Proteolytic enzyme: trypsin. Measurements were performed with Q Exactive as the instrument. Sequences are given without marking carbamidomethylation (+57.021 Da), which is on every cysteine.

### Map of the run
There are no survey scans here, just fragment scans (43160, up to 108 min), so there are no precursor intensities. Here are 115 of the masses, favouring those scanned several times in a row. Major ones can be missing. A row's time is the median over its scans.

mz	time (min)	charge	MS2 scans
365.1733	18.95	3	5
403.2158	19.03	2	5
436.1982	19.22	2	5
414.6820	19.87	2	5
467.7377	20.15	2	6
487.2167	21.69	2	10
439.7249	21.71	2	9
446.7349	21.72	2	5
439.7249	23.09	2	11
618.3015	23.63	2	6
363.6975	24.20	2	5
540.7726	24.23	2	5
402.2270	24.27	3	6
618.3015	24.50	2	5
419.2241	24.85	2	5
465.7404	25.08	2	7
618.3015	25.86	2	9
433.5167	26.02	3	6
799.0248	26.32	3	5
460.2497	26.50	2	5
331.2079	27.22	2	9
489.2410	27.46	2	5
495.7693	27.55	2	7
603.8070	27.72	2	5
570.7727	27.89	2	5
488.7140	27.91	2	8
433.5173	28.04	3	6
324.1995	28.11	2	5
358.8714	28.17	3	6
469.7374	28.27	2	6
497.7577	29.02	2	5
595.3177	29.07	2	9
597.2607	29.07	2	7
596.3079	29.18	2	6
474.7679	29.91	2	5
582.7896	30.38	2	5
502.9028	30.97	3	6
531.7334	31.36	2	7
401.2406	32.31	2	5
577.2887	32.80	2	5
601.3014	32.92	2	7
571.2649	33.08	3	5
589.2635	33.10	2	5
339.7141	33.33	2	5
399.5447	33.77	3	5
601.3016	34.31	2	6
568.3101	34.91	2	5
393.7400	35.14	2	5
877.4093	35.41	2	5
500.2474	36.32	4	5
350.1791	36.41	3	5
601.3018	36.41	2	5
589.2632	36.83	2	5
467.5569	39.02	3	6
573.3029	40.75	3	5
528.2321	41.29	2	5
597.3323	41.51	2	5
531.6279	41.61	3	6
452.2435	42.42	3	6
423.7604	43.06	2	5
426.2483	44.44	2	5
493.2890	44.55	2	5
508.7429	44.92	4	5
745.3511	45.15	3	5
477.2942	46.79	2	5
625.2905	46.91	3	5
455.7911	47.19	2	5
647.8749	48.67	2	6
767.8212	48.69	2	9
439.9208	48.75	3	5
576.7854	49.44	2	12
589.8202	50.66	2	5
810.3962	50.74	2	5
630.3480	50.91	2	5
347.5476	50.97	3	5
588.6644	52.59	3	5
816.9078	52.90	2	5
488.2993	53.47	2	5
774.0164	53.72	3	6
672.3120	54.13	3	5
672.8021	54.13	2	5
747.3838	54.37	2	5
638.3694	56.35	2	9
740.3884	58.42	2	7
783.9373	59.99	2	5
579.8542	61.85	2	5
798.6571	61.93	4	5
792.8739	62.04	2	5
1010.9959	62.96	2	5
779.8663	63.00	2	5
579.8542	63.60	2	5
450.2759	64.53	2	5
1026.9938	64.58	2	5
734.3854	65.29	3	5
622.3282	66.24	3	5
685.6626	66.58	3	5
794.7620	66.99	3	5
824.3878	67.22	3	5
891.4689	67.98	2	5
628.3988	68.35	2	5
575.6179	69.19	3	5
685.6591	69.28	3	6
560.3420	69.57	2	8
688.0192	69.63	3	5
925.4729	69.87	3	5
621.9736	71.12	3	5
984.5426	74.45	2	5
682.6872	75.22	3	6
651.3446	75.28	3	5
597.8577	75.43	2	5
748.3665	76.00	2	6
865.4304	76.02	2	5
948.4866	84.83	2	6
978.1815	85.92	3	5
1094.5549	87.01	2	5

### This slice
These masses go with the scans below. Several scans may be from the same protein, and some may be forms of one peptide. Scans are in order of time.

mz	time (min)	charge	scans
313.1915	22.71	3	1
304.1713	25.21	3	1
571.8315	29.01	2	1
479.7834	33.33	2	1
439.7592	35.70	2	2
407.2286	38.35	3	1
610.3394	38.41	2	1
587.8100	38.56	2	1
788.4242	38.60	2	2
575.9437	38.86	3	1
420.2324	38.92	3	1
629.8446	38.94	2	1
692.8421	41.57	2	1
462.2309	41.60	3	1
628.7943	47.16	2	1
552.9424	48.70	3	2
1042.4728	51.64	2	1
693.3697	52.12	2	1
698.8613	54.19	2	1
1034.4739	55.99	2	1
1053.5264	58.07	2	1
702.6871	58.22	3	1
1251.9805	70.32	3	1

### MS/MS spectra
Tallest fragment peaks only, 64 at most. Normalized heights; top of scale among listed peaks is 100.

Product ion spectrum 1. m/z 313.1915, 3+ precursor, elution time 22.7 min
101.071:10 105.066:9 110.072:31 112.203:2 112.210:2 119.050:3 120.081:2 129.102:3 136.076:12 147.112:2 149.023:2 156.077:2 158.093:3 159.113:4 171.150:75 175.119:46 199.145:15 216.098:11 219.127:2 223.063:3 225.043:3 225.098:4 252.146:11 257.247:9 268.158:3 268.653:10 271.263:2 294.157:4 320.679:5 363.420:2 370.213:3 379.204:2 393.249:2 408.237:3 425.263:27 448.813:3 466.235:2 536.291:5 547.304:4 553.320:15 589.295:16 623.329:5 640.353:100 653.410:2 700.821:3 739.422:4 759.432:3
Peptide matches: {"VVVSQIHR": "very high"}
Protein: DNA-directed RNA polymerase subunit beta (rpoB, A0A0B7GX19, Treponema phagedenis)
Ions assigned: 101.071 (imm(Q)), 110.072 (imm(H)), 158.093 (y1-NH3), 171.150 (a2), 175.119 (y1), 199.145 (b2), 216.098 (internal-SQ), 268.653 (y4-NH3^2), 320.679 (y5^2), 370.213 (y6^2), 408.237 (y3-NH3), 425.263 (y3), 536.291 (y4-NH3), 553.320 (y4), 623.329 (y5-NH3), 640.353 (y5), 739.422 (y6)

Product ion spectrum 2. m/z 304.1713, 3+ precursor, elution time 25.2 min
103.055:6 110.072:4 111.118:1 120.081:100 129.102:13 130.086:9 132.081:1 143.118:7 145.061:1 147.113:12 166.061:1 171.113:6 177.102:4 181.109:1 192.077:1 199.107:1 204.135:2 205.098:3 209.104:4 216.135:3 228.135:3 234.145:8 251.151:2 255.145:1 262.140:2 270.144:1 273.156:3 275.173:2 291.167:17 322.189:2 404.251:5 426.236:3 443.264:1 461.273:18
Peptide matches: {"LAHLVDDK": "high"}
Protein: DNA-directed RNA polymerase subunit beta (rpoB, A0A0B7GX19, Treponema phagedenis)
Ions assigned: 110.072 (imm(H)), 129.102 (y1-H2O), 130.086 (y1-NH3), 147.113 (y1), 262.140 (y2), 322.189 (b3)

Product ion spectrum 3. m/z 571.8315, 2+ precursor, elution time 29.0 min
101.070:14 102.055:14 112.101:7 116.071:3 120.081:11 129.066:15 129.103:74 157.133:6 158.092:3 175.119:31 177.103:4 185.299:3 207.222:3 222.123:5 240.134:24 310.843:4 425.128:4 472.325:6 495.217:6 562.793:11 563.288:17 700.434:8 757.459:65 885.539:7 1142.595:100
Peptide matches: {"GAEKGEVIALR": "very high"}
Protein: M20/M25/M40 family peptidase (TPE_0674, S5ZST7, Treponema pedis)
Ions assigned: 101.070 (a2), 102.055 (imm(E)), 129.066 (b2), 158.092 (y1-NH3), 175.119 (y1), 472.325 (y4), 700.434 (y6), 757.459 (y7)

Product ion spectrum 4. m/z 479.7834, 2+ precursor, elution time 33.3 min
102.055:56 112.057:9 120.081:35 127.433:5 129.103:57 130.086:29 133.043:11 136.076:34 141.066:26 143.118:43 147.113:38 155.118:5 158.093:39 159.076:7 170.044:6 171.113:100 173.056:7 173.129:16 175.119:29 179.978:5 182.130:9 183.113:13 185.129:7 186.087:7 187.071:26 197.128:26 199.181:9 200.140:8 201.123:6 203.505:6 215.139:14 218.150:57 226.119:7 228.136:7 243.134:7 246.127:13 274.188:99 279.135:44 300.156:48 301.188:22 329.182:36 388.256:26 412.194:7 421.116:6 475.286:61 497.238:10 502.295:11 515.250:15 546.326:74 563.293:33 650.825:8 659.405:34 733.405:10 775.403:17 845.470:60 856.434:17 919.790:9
Peptide matches: {"LGEIASGIAK": "very high"}
Protein: M20/M25/M40 family peptidase (TPE_0674, S5ZST7, Treponema pedis)
Ions assigned: 102.055 (imm(E)), 129.103 (y1-H2O), 130.086 (y1-NH3), 141.066 (internal-AS-H2O), 143.118 (a2), 147.113 (y1), 159.076 (internal-AS), 171.113 (b2), 185.129 (internal-IA), 187.071 (internal-GE), 200.140 (y2-H2O), 201.123 (y2-NH3), 215.139 (internal-EI-CO), 218.150 (y2), 243.134 (internal-EI), 300.156 (b3), 329.182 (internal-IASG), 388.256 (y4), 475.286 (y5), 546.326 (y6), 659.405 (y7), 845.470 (y9)

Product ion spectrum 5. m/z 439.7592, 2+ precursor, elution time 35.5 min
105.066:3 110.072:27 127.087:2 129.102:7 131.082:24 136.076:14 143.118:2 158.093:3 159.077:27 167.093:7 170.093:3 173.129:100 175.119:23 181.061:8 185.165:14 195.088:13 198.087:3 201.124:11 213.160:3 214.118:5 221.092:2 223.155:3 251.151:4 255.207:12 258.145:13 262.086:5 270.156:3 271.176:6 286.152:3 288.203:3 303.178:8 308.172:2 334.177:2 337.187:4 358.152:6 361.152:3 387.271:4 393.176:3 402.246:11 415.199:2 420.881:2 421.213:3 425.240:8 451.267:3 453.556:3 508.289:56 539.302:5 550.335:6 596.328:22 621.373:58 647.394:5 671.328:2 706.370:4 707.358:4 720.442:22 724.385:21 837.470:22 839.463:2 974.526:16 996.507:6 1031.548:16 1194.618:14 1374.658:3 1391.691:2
Peptide matches: {"SAVIGYIR": "very high"}
Protein: M20/M25/M40 family peptidase (TPE_0674, S5ZST7, Treponema pedis)
Ions assigned: 131.082 (a2), 136.076 (imm(Y)), 158.093 (y1-NH3), 159.077 (b2), 175.119 (y1), 258.145 (b3), 271.176 (y2-NH3), 288.203 (y2), 334.177 (internal-IGY), 451.267 (y3), 508.289 (y4), 621.373 (y5), 720.442 (y6)
Probably mixed in: SIVNM[Oxidation]YGHLQGHVQR, 4+, precursor 439.48. Ions: 201.124 (b2), 303.178 (y2), 402.246 (y3), 539.302 (y4), 596.328 (y5), 724.385 (y6), 837.470 (y7), 974.526 (y8), 1031.548 (y9), 1194.618 (y10)

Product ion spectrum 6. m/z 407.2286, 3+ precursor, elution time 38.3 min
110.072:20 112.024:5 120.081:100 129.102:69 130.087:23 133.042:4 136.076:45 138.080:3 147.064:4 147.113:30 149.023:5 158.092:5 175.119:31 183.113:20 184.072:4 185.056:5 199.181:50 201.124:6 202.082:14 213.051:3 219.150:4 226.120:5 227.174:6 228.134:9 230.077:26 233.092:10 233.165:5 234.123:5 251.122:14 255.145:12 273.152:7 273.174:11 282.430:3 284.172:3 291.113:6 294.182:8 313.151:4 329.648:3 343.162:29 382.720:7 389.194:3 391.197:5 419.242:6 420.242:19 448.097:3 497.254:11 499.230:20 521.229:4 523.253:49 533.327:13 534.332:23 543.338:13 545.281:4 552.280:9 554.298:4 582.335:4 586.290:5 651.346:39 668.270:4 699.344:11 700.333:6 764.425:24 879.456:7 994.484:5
Peptide matches: {"LLNDLKDNFK": "very high"}
Protein: M20/M25/M40 family peptidase (TPE_0674, S5ZST7, Treponema pedis)
Ions assigned: 120.081 (imm(F)), 129.102 (y1-H2O), 130.087 (y1-NH3), 147.113 (y1), 199.181 (a2), 227.174 (b2), 294.182 (y2), 343.162 (internal-LND), 382.720 (y6^2), 391.197 (y3-NH3), 497.254 (y8^2), 523.253 (y4), 545.281 (y9-NH3^2), 651.346 (y5), 764.425 (y6), 879.456 (y7)

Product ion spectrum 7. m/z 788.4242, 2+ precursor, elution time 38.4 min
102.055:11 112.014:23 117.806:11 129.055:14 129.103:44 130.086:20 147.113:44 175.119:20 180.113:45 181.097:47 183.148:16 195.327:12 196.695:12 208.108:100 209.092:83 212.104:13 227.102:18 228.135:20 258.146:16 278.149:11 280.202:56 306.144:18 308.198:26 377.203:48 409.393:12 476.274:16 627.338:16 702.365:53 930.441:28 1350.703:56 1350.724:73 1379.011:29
Peptide matches: {"QPPPLINNPEVTEK": "very high"}
Protein: M20/M25/M40 family peptidase (TPE_0674, S5ZST7, Treponema pedis)
Ions assigned: 102.055 (imm(E)), 129.103 (y1-H2O), 130.086 (y1-NH3), 147.113 (y1), 208.108 (b2-H2O), 209.092 (b2-NH3), 212.104 (internal-NP), 227.102 (internal-PE), 228.135 (internal-IN), 258.146 (y2-H2O), 306.144 (b3-NH3), 308.198 (internal-PPL), 377.203 (y3), 476.274 (y4), 627.338 (y11^2), 702.365 (y6), 1350.724 (y12)

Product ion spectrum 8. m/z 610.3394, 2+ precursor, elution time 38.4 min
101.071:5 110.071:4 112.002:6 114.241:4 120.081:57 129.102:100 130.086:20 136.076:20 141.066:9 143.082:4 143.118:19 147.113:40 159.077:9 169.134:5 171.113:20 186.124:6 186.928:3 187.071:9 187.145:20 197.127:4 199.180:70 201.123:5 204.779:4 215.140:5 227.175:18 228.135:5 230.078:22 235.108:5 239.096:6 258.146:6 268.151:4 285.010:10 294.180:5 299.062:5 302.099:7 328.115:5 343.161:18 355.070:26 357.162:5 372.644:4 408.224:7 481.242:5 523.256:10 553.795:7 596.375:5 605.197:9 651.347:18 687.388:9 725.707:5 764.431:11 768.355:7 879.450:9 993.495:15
Same neutral mass as scan 6, in a different charge state and at about the same time. The peaks in common include scan 6's b2, y1, y2, y4, y5, y6 and y7.
Peptide matches: {"LLNDLKDNFK": "very high"}
Protein: M20/M25/M40 family peptidase (TPE_0674, S5ZST7, Treponema pedis)
Ions assigned: 120.081 (imm(F)), 129.102 (y1-H2O), 130.086 (y1-NH3), 147.113 (y1), 199.180 (a2), 227.175 (b2), 228.135 (internal-LN), 230.078 (internal-ND), 294.180 (y2), 343.161 (internal-LND), 408.224 (y3), 523.256 (y4), 553.795 (y9^2), 651.347 (y5), 764.431 (y6), 879.450 (y7), 993.495 (y8)

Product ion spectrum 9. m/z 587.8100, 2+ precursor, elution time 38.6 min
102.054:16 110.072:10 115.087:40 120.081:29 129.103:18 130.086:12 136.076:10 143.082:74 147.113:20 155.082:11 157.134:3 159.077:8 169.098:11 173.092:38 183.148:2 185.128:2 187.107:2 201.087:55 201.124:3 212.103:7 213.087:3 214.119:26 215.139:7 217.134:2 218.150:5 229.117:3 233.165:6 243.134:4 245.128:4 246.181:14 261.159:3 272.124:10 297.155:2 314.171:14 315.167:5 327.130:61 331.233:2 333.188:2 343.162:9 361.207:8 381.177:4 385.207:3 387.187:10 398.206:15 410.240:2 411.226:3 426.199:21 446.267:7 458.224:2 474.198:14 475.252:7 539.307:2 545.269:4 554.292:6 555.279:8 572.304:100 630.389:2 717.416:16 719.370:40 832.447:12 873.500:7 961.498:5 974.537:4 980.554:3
Peptide matches: {"AAAELFPNDVK": "very high"}
Protein: M20/M25/M40 family peptidase (TPE_0674, S5ZST7, Treponema pedis)
Ions assigned: 102.054 (imm(E)), 115.087 (a2), 120.081 (imm(F)), 129.103 (y1-H2O), 130.086 (y1-NH3), 143.082 (b2), 147.113 (y1), 173.092 (internal-AE-CO), 201.087 (internal-AE), 212.103 (internal-PN), 214.119 (b3), 215.139 (internal-EL-CO), 217.134 (internal-FP-CO), 233.165 (internal-LF-CO), 243.134 (internal-EL), 245.128 (internal-FP), 246.181 (y2), 261.159 (internal-LF), 272.124 (internal-AAE), 314.171 (internal-AEL), 315.167 (a4), 327.130 (internal-PND), 343.162 (b4), 361.207 (y3), 385.207 (internal-AAEL), 426.199 (internal-PNDV), 458.224 (y4-NH3), 474.198 (internal-FPND), 475.252 (y4), 554.292 (y5-H2O), 555.279 (y5-NH3), 572.304 (y5), 719.370 (y6), 961.498 (y8)

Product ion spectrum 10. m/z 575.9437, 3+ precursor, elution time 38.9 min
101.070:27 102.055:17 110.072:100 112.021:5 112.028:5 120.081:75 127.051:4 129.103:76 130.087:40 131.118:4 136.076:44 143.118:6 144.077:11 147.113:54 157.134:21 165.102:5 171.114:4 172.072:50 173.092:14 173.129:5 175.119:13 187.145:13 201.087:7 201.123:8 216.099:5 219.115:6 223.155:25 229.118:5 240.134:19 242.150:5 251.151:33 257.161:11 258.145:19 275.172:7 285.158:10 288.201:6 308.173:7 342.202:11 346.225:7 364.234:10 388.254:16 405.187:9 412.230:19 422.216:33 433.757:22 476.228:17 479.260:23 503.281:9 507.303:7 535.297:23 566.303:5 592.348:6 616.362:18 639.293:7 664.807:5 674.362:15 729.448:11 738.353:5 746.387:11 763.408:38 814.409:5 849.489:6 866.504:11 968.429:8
Peptide matches: unknown
A peptide near this m/z would explain some peaks: NGIHIIDLQK, 2+, precursor 575.83. Ions: 147.113 (y1), 172.072 (b2), 275.172 (y2), 285.158 (b3), 388.254 (y3), 422.216 (b4), 503.281 (y4), 535.297 (b5), 616.362 (y5), 729.448 (y6), 763.408 (b7), 866.504 (y7)

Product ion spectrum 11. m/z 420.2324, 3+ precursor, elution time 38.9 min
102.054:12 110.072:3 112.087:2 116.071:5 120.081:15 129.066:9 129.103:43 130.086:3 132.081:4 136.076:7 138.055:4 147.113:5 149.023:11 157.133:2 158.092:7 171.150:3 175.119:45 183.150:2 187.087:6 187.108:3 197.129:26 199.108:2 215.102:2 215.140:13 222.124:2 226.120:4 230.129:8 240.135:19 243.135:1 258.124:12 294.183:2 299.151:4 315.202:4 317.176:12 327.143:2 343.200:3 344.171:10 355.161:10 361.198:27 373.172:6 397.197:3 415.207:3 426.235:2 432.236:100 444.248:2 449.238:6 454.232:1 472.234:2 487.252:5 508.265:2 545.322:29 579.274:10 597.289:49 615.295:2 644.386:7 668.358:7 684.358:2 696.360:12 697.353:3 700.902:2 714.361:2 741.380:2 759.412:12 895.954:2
Peptide matches: {"EIEKDVIAWR": "very high"}
Protein: M20/M25/M40 family peptidase (TPE_0674, S5ZST7, Treponema pedis)
Ions assigned: 102.054 (a1), 112.087 (imm(R-NH3)), 158.092 (y1-NH3), 175.119 (y1), 187.108 (internal-DV-CO), 215.102 (internal-DV), 215.140 (a2), 230.129 (internal-AW-CO), 243.135 (b2), 258.124 (internal-AW), 299.151 (b5-H2O^2), 343.200 (internal-KDV), 344.171 (y2-NH3), 355.161 (internal-EKD-H2O), 361.198 (y2), 373.172 (internal-EKD), 415.207 (y3-NH3), 432.236 (y3), 545.322 (y4), 597.289 (b5-H2O), 615.295 (b5), 644.386 (y5), 696.360 (b6-H2O), 697.353 (b6-NH3), 714.361 (b6), 759.412 (y6)

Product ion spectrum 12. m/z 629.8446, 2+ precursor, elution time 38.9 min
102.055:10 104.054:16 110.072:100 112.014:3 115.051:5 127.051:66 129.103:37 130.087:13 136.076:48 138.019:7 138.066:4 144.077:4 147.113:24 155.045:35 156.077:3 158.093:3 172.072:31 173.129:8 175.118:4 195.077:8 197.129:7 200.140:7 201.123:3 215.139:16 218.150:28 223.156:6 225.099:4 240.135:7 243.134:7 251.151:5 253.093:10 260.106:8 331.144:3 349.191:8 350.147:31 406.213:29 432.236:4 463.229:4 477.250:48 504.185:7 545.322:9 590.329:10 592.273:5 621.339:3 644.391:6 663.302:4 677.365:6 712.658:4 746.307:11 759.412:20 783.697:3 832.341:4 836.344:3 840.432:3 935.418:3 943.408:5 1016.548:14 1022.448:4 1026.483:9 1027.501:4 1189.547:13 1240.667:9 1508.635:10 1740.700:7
The same neutral mass as scan 11, in a different charge state and at about the same time. Recurring here: that scan's b2, y1, y3, y4, y5 and y6.
Peptide matches: {"EIEKDVIAWR": "high"}
Protein: M20/M25/M40 family peptidase (TPE_0674, S5ZST7, Treponema pedis)
Ions assigned: 102.055 (a1), 158.093 (y1-NH3), 175.118 (y1), 215.139 (a2), 243.134 (b2), 432.236 (y3), 545.322 (y4), 621.339 (precursor-NH3^2), 644.391 (y5), 759.412 (y6), 1016.548 (y8)
Probably mixed in: GNPDHIEASNASHYGEYSIAGMAK, 4+, precursor 630.54. Ions: 147.113 (y1), 172.072 (b2), 218.150 (y2), 349.191 (y3), 406.213 (y4), 477.250 (y5), 677.365 (y7), 840.432 (y8)

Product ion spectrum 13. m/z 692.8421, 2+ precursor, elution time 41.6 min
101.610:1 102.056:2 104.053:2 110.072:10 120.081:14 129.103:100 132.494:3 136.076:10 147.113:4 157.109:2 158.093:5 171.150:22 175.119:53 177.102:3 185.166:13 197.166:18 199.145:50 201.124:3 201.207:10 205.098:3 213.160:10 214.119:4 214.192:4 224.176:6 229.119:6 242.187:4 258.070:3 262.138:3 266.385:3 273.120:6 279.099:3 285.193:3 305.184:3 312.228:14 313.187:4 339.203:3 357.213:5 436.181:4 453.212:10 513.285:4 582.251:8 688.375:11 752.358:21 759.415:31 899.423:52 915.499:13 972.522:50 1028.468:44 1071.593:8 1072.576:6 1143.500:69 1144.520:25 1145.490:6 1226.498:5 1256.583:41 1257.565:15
Peptide matches: {"KLDEFGIEYDR": "very high"}
Protein: M20/M25/M40 family peptidase (TPE_0674, S5ZST7, Treponema pedis)
Ions assigned: 102.056 (imm(E)), 120.081 (imm(F)), 136.076 (imm(Y)), 157.109 (y1-H2O), 158.093 (y1-NH3), 175.119 (y1), 177.102 (internal-FG-CO), 201.124 (internal-LD-CO), 205.098 (internal-FG), 214.192 (a2), 224.176 (b2-H2O), 229.119 (internal-LD), 242.187 (b2), 273.120 (y2-NH3), 279.099 (internal-YD), 339.203 (b3-H2O), 357.213 (b3), 436.181 (y3-NH3), 453.212 (y3), 582.251 (y4), 752.358 (y6), 899.423 (y7), 1028.468 (y8), 1143.500 (y9), 1256.583 (y10)
Probably mixed in: VVIVGGVAGGASVAAR, 2+, precursor 691.91. Ions: 199.145 (b2), 312.228 (b3), 688.375 (y8), 759.415 (y9), 915.499 (y11), 972.522 (y12), 1071.593 (y13)

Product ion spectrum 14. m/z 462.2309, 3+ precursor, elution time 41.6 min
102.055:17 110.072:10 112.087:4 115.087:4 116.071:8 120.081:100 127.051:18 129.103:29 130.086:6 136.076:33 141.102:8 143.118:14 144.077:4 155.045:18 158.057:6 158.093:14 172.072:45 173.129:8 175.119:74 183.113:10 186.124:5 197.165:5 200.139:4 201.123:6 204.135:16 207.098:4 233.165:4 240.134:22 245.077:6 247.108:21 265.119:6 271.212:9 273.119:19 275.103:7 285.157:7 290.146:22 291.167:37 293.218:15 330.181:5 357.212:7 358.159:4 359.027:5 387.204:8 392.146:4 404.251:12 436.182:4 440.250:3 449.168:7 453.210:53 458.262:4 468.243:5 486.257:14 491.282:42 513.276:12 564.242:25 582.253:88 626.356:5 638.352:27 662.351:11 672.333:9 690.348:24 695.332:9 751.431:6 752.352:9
Same neutral mass as scan 13, in a different charge state and at about the same time. Shared peaks include scan 13's b3, y1, y3, y4 and y6.
Peptide matches: {"KLDEFGIEYDR": "very high"}
Protein: M20/M25/M40 family peptidase (TPE_0674, S5ZST7, Treponema pedis)
Ions assigned: 102.055 (imm(E)), 112.087 (imm(R-NH3)), 120.081 (imm(F)), 136.076 (imm(Y)), 158.093 (y1-NH3), 175.119 (y1), 245.077 (internal-DE), 273.119 (y2-NH3), 290.146 (y2), 357.212 (b3), 358.159 (internal-LDE), 392.146 (internal-DEF), 436.182 (y3-NH3), 449.168 (internal-DEFG), 453.210 (y3), 458.262 (a4), 468.243 (b4-H2O), 486.257 (b4), 564.242 (y4-H2O), 582.253 (y4), 662.351 (a6), 672.333 (b6-H2O), 690.348 (b6), 695.332 (y5), 752.352 (y6)

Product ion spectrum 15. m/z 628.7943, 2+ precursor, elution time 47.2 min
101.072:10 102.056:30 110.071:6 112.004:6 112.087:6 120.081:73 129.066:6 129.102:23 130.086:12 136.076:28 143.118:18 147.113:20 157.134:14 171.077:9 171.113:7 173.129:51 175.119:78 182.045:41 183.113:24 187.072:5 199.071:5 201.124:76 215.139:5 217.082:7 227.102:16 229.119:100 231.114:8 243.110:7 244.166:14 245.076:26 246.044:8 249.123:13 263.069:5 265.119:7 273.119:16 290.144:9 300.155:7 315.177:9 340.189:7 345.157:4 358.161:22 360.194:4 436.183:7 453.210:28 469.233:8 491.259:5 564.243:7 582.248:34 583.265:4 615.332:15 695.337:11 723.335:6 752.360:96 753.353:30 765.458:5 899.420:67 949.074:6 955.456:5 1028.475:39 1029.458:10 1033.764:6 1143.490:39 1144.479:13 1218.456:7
Relative to scan 13, this peptide measures about 128.10 Da lighter. Recurring here: scan 13's y1, y3, y4, y6, y7, y8 and y9. Shifted by that mass: scan 13's b3 to 229.119 (b2 here).
Peptide matches: {"LDEFGIEYDR": "very high"}
Protein: M20/M25/M40 family peptidase (TPE_0674, S5ZST7, Treponema pedis)
Ions assigned: 102.056 (imm(E)), 112.087 (imm(R-NH3)), 120.081 (imm(F)), 136.076 (imm(Y)), 143.118 (internal-GI-CO), 171.113 (internal-GI), 175.119 (y1), 201.124 (a2), 217.082 (internal-DE-CO), 229.119 (b2), 245.076 (internal-DE), 273.119 (y2-NH3), 290.144 (y2), 300.155 (internal-GIE), 358.161 (b3), 436.183 (y3-NH3), 453.210 (y3), 564.243 (y4-H2O), 582.248 (y4), 695.337 (y5), 752.360 (y6), 899.420 (y7), 1028.475 (y8), 1143.490 (y9)

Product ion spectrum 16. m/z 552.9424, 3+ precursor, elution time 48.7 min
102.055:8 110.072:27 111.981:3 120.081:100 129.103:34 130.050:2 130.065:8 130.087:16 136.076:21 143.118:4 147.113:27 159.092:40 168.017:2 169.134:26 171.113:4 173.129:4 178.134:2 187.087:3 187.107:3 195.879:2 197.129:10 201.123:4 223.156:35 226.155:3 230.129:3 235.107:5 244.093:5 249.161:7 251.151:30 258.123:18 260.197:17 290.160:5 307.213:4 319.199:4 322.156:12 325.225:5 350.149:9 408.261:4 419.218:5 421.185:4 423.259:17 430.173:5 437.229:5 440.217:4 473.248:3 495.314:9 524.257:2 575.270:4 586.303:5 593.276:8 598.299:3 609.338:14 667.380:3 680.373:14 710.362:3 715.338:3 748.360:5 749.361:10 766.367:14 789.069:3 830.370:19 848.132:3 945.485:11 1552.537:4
Peptide matches: {"KPVM[Oxidation]GGEDFAWYLK": "very high"}
Protein: M20/M25/M40 family peptidase (TPE_0674, S5ZST7, Treponema pedis)
Ions assigned: 102.055 (imm(E)), 120.081 (imm(F)), 129.103 (y1-H2O), 130.087 (y1-NH3), 136.076 (imm(Y)), 147.113 (y1), 159.092 (imm(W)), 169.134 (internal-PV-CO), 197.129 (internal-PV), 226.155 (b2), 230.129 (internal-AW-CO), 244.093 (internal-GGE), 258.123 (internal-AW), 260.197 (y2), 307.213 (b3-H2O), 322.156 (internal-WY-CO), 325.225 (b3), 350.149 (internal-WY), 408.261 (b4-CH4SO), 421.185 (internal-AWY), 423.259 (y3), 586.303 (b6), 593.276 (y10^2), 609.338 (y4), 680.373 (y5), 715.338 (b7), 766.367 (b8-CH4SO), 830.370 (b8)

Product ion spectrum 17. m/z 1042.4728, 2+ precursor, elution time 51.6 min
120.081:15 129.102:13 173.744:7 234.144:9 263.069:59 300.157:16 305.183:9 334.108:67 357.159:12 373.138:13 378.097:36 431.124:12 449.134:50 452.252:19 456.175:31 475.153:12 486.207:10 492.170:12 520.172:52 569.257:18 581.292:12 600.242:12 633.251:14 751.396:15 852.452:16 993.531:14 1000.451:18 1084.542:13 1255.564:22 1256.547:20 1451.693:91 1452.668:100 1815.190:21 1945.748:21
Peptide matches: {"ADM[Oxidation]DALPVCENTGLEFASK": "very high"}
Protein: M20/M25/M40 family peptidase (TPE_0674, S5ZST7, Treponema pedis)
Ions assigned: 120.081 (imm(F)), 129.102 (y1-H2O), 234.144 (y2), 263.069 (internal-DM[Oxidation]), 300.157 (internal-DAL), 305.183 (y3), 334.108 (b3), 357.159 (internal-PVC), 378.097 (internal-DM[Oxidation]D), 431.124 (b4-H2O), 449.134 (b4), 452.252 (y4), 456.175 (b5-CH4SO), 520.172 (b5), 569.257 (b6-CH4SO), 581.292 (y5), 600.242 (internal-PVCEN), 633.251 (b6), 751.396 (y7), 852.452 (y8), 1255.564 (y11), 1451.693 (y13)

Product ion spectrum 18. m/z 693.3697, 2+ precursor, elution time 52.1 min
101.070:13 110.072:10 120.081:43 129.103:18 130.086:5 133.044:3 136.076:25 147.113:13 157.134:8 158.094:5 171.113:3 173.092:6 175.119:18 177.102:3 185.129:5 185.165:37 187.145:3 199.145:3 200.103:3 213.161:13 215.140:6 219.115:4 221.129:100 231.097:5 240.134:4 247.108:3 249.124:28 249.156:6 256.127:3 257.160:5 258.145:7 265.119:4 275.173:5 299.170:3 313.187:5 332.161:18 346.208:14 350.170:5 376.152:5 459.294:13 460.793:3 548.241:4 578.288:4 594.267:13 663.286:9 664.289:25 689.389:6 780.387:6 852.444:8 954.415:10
Peptide matches: {"TFTALYTELAQK": "very high"}
Protein: DNA repair protein RecN (recN, S6A4F9, Treponema pedis)
Ions assigned: 101.070 (imm(Q)), 120.081 (imm(F)), 129.103 (y1-H2O), 130.086 (y1-NH3), 136.076 (imm(Y)), 147.113 (y1), 157.134 (internal-AL-CO), 173.092 (internal-TA), 185.129 (internal-AL), 200.103 (internal-AQ), 221.129 (a2), 231.097 (internal-TE), 247.108 (internal-YT-H2O), 249.124 (b2), 257.160 (y2-H2O), 258.145 (y2-NH3), 265.119 (internal-YT), 275.173 (y2), 313.187 (internal-LAQ), 332.161 (b3-H2O), 346.208 (y3), 350.170 (b3), 459.294 (y4), 689.389 (y6), 780.387 (b7-H2O), 852.444 (y7)

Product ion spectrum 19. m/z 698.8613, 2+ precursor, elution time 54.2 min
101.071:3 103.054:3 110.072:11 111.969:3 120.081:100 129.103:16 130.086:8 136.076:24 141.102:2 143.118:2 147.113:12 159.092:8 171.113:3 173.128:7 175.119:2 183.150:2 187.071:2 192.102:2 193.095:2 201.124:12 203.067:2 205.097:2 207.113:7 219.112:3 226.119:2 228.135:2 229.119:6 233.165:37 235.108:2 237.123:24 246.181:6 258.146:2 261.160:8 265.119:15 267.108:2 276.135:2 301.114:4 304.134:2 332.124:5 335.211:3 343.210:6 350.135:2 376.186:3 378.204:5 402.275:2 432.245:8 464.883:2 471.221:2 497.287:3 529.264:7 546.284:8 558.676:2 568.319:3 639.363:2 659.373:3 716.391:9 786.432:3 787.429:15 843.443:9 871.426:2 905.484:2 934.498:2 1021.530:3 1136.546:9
Peptide matches: {"FLDSFAGLNGEVK": "very high"}
Protein: DNA repair protein RecN (recN, S6A4F9, Treponema pedis)
Ions assigned: 120.081 (imm(F)), 129.103 (y1-H2O), 130.086 (y1-NH3), 143.118 (internal-GL-CO), 147.113 (y1), 171.113 (internal-GL), 187.071 (internal-GE), 201.124 (internal-LD-CO), 203.067 (internal-DS), 207.113 (internal-SF-CO), 219.112 (internal-FA), 228.135 (internal-LN), 229.119 (internal-LD), 233.165 (a2), 235.108 (internal-SF), 246.181 (y2), 261.160 (b2), 276.135 (internal-FAG), 301.114 (internal-NGE), 332.124 (internal-DSF-H2O), 350.135 (internal-DSF), 376.186 (b3), 432.245 (y4), 529.264 (y5-NH3), 546.284 (y5), 659.373 (y6), 716.391 (y7), 787.429 (y8), 934.498 (y9), 1021.530 (y10), 1136.546 (y11)

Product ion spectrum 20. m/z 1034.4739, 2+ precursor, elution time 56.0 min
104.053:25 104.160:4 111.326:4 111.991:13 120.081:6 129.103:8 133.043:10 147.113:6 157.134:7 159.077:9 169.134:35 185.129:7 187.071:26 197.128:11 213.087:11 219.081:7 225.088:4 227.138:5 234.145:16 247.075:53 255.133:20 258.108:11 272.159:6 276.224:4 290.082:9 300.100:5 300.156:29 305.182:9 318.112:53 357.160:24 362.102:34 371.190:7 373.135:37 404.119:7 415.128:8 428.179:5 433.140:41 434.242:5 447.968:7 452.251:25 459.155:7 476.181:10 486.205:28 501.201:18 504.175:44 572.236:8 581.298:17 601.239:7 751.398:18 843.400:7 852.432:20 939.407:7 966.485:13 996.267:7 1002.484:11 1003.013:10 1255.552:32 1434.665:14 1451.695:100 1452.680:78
Relative to scan 17, this peptide measures about 16.00 Da lighter. Recurring here: that scan's y2, y3, y4, y5, y7, y8, y11 and y13. Shifted by that mass: that scan's b3 to 318.112, b4 to 433.140, b5 to 504.175.
Peptide matches: {"ADMDALPVCENTGLEFASK": "very high"}
Protein: M20/M25/M40 family peptidase (TPE_0674, S5ZST7, Treponema pedis)
Ions assigned: 104.053 (imm(M)), 120.081 (imm(F)), 129.103 (y1-H2O), 133.043 (imm(C(cam))), 147.113 (y1), 157.134 (internal-AL-CO), 159.077 (a2), 169.134 (internal-PV-CO), 185.129 (internal-AL), 187.071 (b2), 197.128 (internal-PV), 219.081 (internal-DM-CO), 234.145 (y2), 247.075 (internal-DM), 272.159 (internal-TGL), 290.082 (internal-CE), 300.100 (b3-H2O), 300.156 (internal-DAL), 305.182 (y3), 318.112 (b3), 357.160 (internal-PVC), 362.102 (internal-DMD), 415.128 (b4-H2O), 433.140 (b4), 434.242 (y4-H2O), 452.251 (y4), 476.181 (a5), 486.205 (internal-PVCE), 504.175 (b5), 581.298 (y5), 751.398 (y7), 852.432 (y8), 966.485 (y9), 1255.552 (y11), 1434.665 (y13-NH3), 1451.695 (y13)

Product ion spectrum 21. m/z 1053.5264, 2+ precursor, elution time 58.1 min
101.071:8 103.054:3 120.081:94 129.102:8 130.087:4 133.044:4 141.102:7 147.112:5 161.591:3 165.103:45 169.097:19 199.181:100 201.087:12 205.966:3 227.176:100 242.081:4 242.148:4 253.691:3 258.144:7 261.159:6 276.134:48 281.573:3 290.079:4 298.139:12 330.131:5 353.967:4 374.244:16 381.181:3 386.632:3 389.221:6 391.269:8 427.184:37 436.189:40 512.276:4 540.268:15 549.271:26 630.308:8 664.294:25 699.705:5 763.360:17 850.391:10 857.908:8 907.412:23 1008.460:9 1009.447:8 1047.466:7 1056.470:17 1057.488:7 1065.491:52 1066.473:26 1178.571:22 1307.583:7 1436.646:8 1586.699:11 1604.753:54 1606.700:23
Peptide matches: {"LIFQPAEELGTGSVDICEK": "very high"}
Protein: M20/M25/M40 family peptidase (TPE_0674, S5ZST7, Treponema pedis)
Ions assigned: 101.071 (imm(Q)), 120.081 (imm(F)), 129.102 (y1-H2O), 130.087 (y1-NH3), 133.044 (imm(C(cam))), 141.102 (internal-PA-CO), 147.112 (y1), 169.097 (internal-PA), 199.181 (a2), 201.087 (internal-AE), 227.176 (b2), 258.144 (y2-H2O), 261.159 (internal-IF), 276.134 (internal-FQ), 290.079 (internal-CE), 298.139 (internal-PAE), 330.131 (internal-AEE), 374.244 (b3), 427.184 (internal-PAEE), 436.189 (y3), 540.268 (internal-PAEEL), 549.271 (y4), 664.294 (y5), 763.360 (y6), 850.391 (y7), 857.908 (y16-H2O^2), 907.412 (y8), 1008.460 (y9), 1047.466 (y10-H2O), 1065.491 (y10), 1178.571 (y11), 1436.646 (y13), 1604.753 (y15)

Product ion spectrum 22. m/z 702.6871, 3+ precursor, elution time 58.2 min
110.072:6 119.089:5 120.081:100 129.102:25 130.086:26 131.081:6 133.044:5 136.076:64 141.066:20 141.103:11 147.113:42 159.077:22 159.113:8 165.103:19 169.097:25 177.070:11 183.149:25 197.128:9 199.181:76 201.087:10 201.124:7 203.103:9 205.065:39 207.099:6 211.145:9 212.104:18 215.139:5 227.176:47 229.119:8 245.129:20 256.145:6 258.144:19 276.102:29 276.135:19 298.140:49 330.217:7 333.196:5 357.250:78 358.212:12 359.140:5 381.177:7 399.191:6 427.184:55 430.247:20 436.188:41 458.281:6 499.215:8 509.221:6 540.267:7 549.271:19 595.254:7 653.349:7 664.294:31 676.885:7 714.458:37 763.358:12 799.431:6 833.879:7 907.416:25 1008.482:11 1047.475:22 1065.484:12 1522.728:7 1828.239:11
Same neutral mass as scan 21, at another charge and at about the same time. The peaks in common include that scan's y1, y3, y4, y5, y6, y8, y9 and y10.
Peptide matches: {"LIFQPAEELGTGSVDICEK": "very high"}
Protein: M20/M25/M40 family peptidase (TPE_0674, S5ZST7, Treponema pedis)
Ions assigned: 120.081 (imm(F)), 129.102 (y1-H2O), 130.086 (y1-NH3), 133.044 (imm(C(cam))), 147.113 (y1), 199.181 (a2), 227.176 (b2), 258.144 (y2-H2O), 298.140 (internal-PAE), 427.184 (internal-PAEE), 436.188 (y3), 540.267 (internal-PAEEL), 549.271 (y4), 664.294 (y5), 763.358 (y6), 799.431 (b7), 907.416 (y8), 1008.482 (y9), 1047.475 (y10-H2O), 1065.484 (y10)

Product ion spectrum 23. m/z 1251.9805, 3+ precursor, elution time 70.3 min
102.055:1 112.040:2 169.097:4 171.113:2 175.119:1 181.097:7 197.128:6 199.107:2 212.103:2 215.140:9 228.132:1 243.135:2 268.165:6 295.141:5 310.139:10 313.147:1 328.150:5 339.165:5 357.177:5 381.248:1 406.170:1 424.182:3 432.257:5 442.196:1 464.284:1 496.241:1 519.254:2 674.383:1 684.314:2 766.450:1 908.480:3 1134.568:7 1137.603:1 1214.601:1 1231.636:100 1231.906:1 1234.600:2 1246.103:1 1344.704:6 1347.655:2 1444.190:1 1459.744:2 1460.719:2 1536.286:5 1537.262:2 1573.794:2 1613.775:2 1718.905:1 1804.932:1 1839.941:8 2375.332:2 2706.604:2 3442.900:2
Peptide matches: {"EINPTEPAVITVGQFHSGSAFNIIPPEAYLEGTVR": "high"}
Protein: M20/M25/M40 family peptidase (TPE_0674, S5ZST7, Treponema pedis)
Ions assigned: 102.055 (a1), 169.097 (internal-PA), 171.113 (internal-AV), 175.119 (y1), 181.097 (internal-PT-H2O), 199.107 (internal-PT), 212.103 (internal-NP), 215.140 (a2), 228.132 (internal-IN), 243.135 (b2), 268.165 (internal-PAV), 310.139 (internal-PTE-H2O), 328.150 (internal-PTE), 339.165 (b3-H2O), 357.177 (b3), 381.248 (internal-PAVI), 432.257 (y4), 442.196 (internal-NPTE), 496.241 (internal-PTEPA), 674.383 (y6), 684.314 (b6), 908.480 (y8), 1134.568 (y10), 1214.601 (y11-NH3), 1231.636 (y11), 1344.704 (y12), 1718.905 (y15)

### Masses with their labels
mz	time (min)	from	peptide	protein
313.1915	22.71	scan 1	VVVSQIHR	rpoB
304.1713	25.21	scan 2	LAHLVDDK	rpoB
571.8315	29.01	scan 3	GAEKGEVIALR	M20/M25/M40 family peptidase (S5ZST7)
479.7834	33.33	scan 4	LGEIASGIAK	M20/M25/M40 family peptidase (S5ZST7)
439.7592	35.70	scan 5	SAVIGYIR	M20/M25/M40 family peptidase (S5ZST7)
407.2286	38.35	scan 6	LLNDLKDNFK	M20/M25/M40 family peptidase (S5ZST7)
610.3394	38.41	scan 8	LLNDLKDNFK	M20/M25/M40 family peptidase (S5ZST7)
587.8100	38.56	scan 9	AAAELFPNDVK	M20/M25/M40 family peptidase (S5ZST7)
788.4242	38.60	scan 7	QPPPLINNPEVTEK	M20/M25/M40 family peptidase (S5ZST7)
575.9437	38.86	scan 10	not assigned	-
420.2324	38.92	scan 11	EIEKDVIAWR	M20/M25/M40 family peptidase (S5ZST7)
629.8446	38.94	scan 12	EIEKDVIAWR	M20/M25/M40 family peptidase (S5ZST7)
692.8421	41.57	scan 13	KLDEFGIEYDR	M20/M25/M40 family peptidase (S5ZST7)
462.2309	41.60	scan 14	KLDEFGIEYDR	M20/M25/M40 family peptidase (S5ZST7)
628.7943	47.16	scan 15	LDEFGIEYDR	M20/M25/M40 family peptidase (S5ZST7)
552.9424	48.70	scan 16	KPVM[Oxidation]GGEDFAWYLK	M20/M25/M40 family peptidase (S5ZST7)
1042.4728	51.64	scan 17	ADM[Oxidation]DALPVCENTGLEFASK	M20/M25/M40 family peptidase (S5ZST7)
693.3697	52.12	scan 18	TFTALYTELAQK	recN
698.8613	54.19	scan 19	FLDSFAGLNGEVK	recN
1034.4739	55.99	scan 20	ADMDALPVCENTGLEFASK	M20/M25/M40 family peptidase (S5ZST7)
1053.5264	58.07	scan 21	LIFQPAEELGTGSVDICEK	M20/M25/M40 family peptidase (S5ZST7)
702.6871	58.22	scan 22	LIFQPAEELGTGSVDICEK	M20/M25/M40 family peptidase (S5ZST7)
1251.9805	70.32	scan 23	EINPTEPAVITVGQFHSGSAFNIIPPEAYLEGTVR	M20/M25/M40 family peptidase (S5ZST7)

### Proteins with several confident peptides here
- Scans 1 and 2: 2 peptides of DNA-directed RNA polymerase subunit beta (rpoB, A0A0B7GX19, Treponema phagedenis). These scans cover residues 152-159 and 1045-1052 of its 1174 residues.
- Scans 3, 4, 5, 6, 7, 8, 9, 11, 12, 13, 14, 15, 16, 17, 20, 21, 22 and 23: 13 peptides of M20/M25/M40 family peptidase (TPE_0674, S5ZST7, Treponema pedis). These scans cover residues 9-18, 41-51, 56-93, 115-124, 129-147, 225-259, 273-282, 295-308, 312-322 and 326-339 of its 390 residues.
- Scans 18 and 19: 2 peptides of DNA repair protein RecN (recN, S6A4F9, Treponema pedis). These scans cover residues 147-171 of its 561 residues.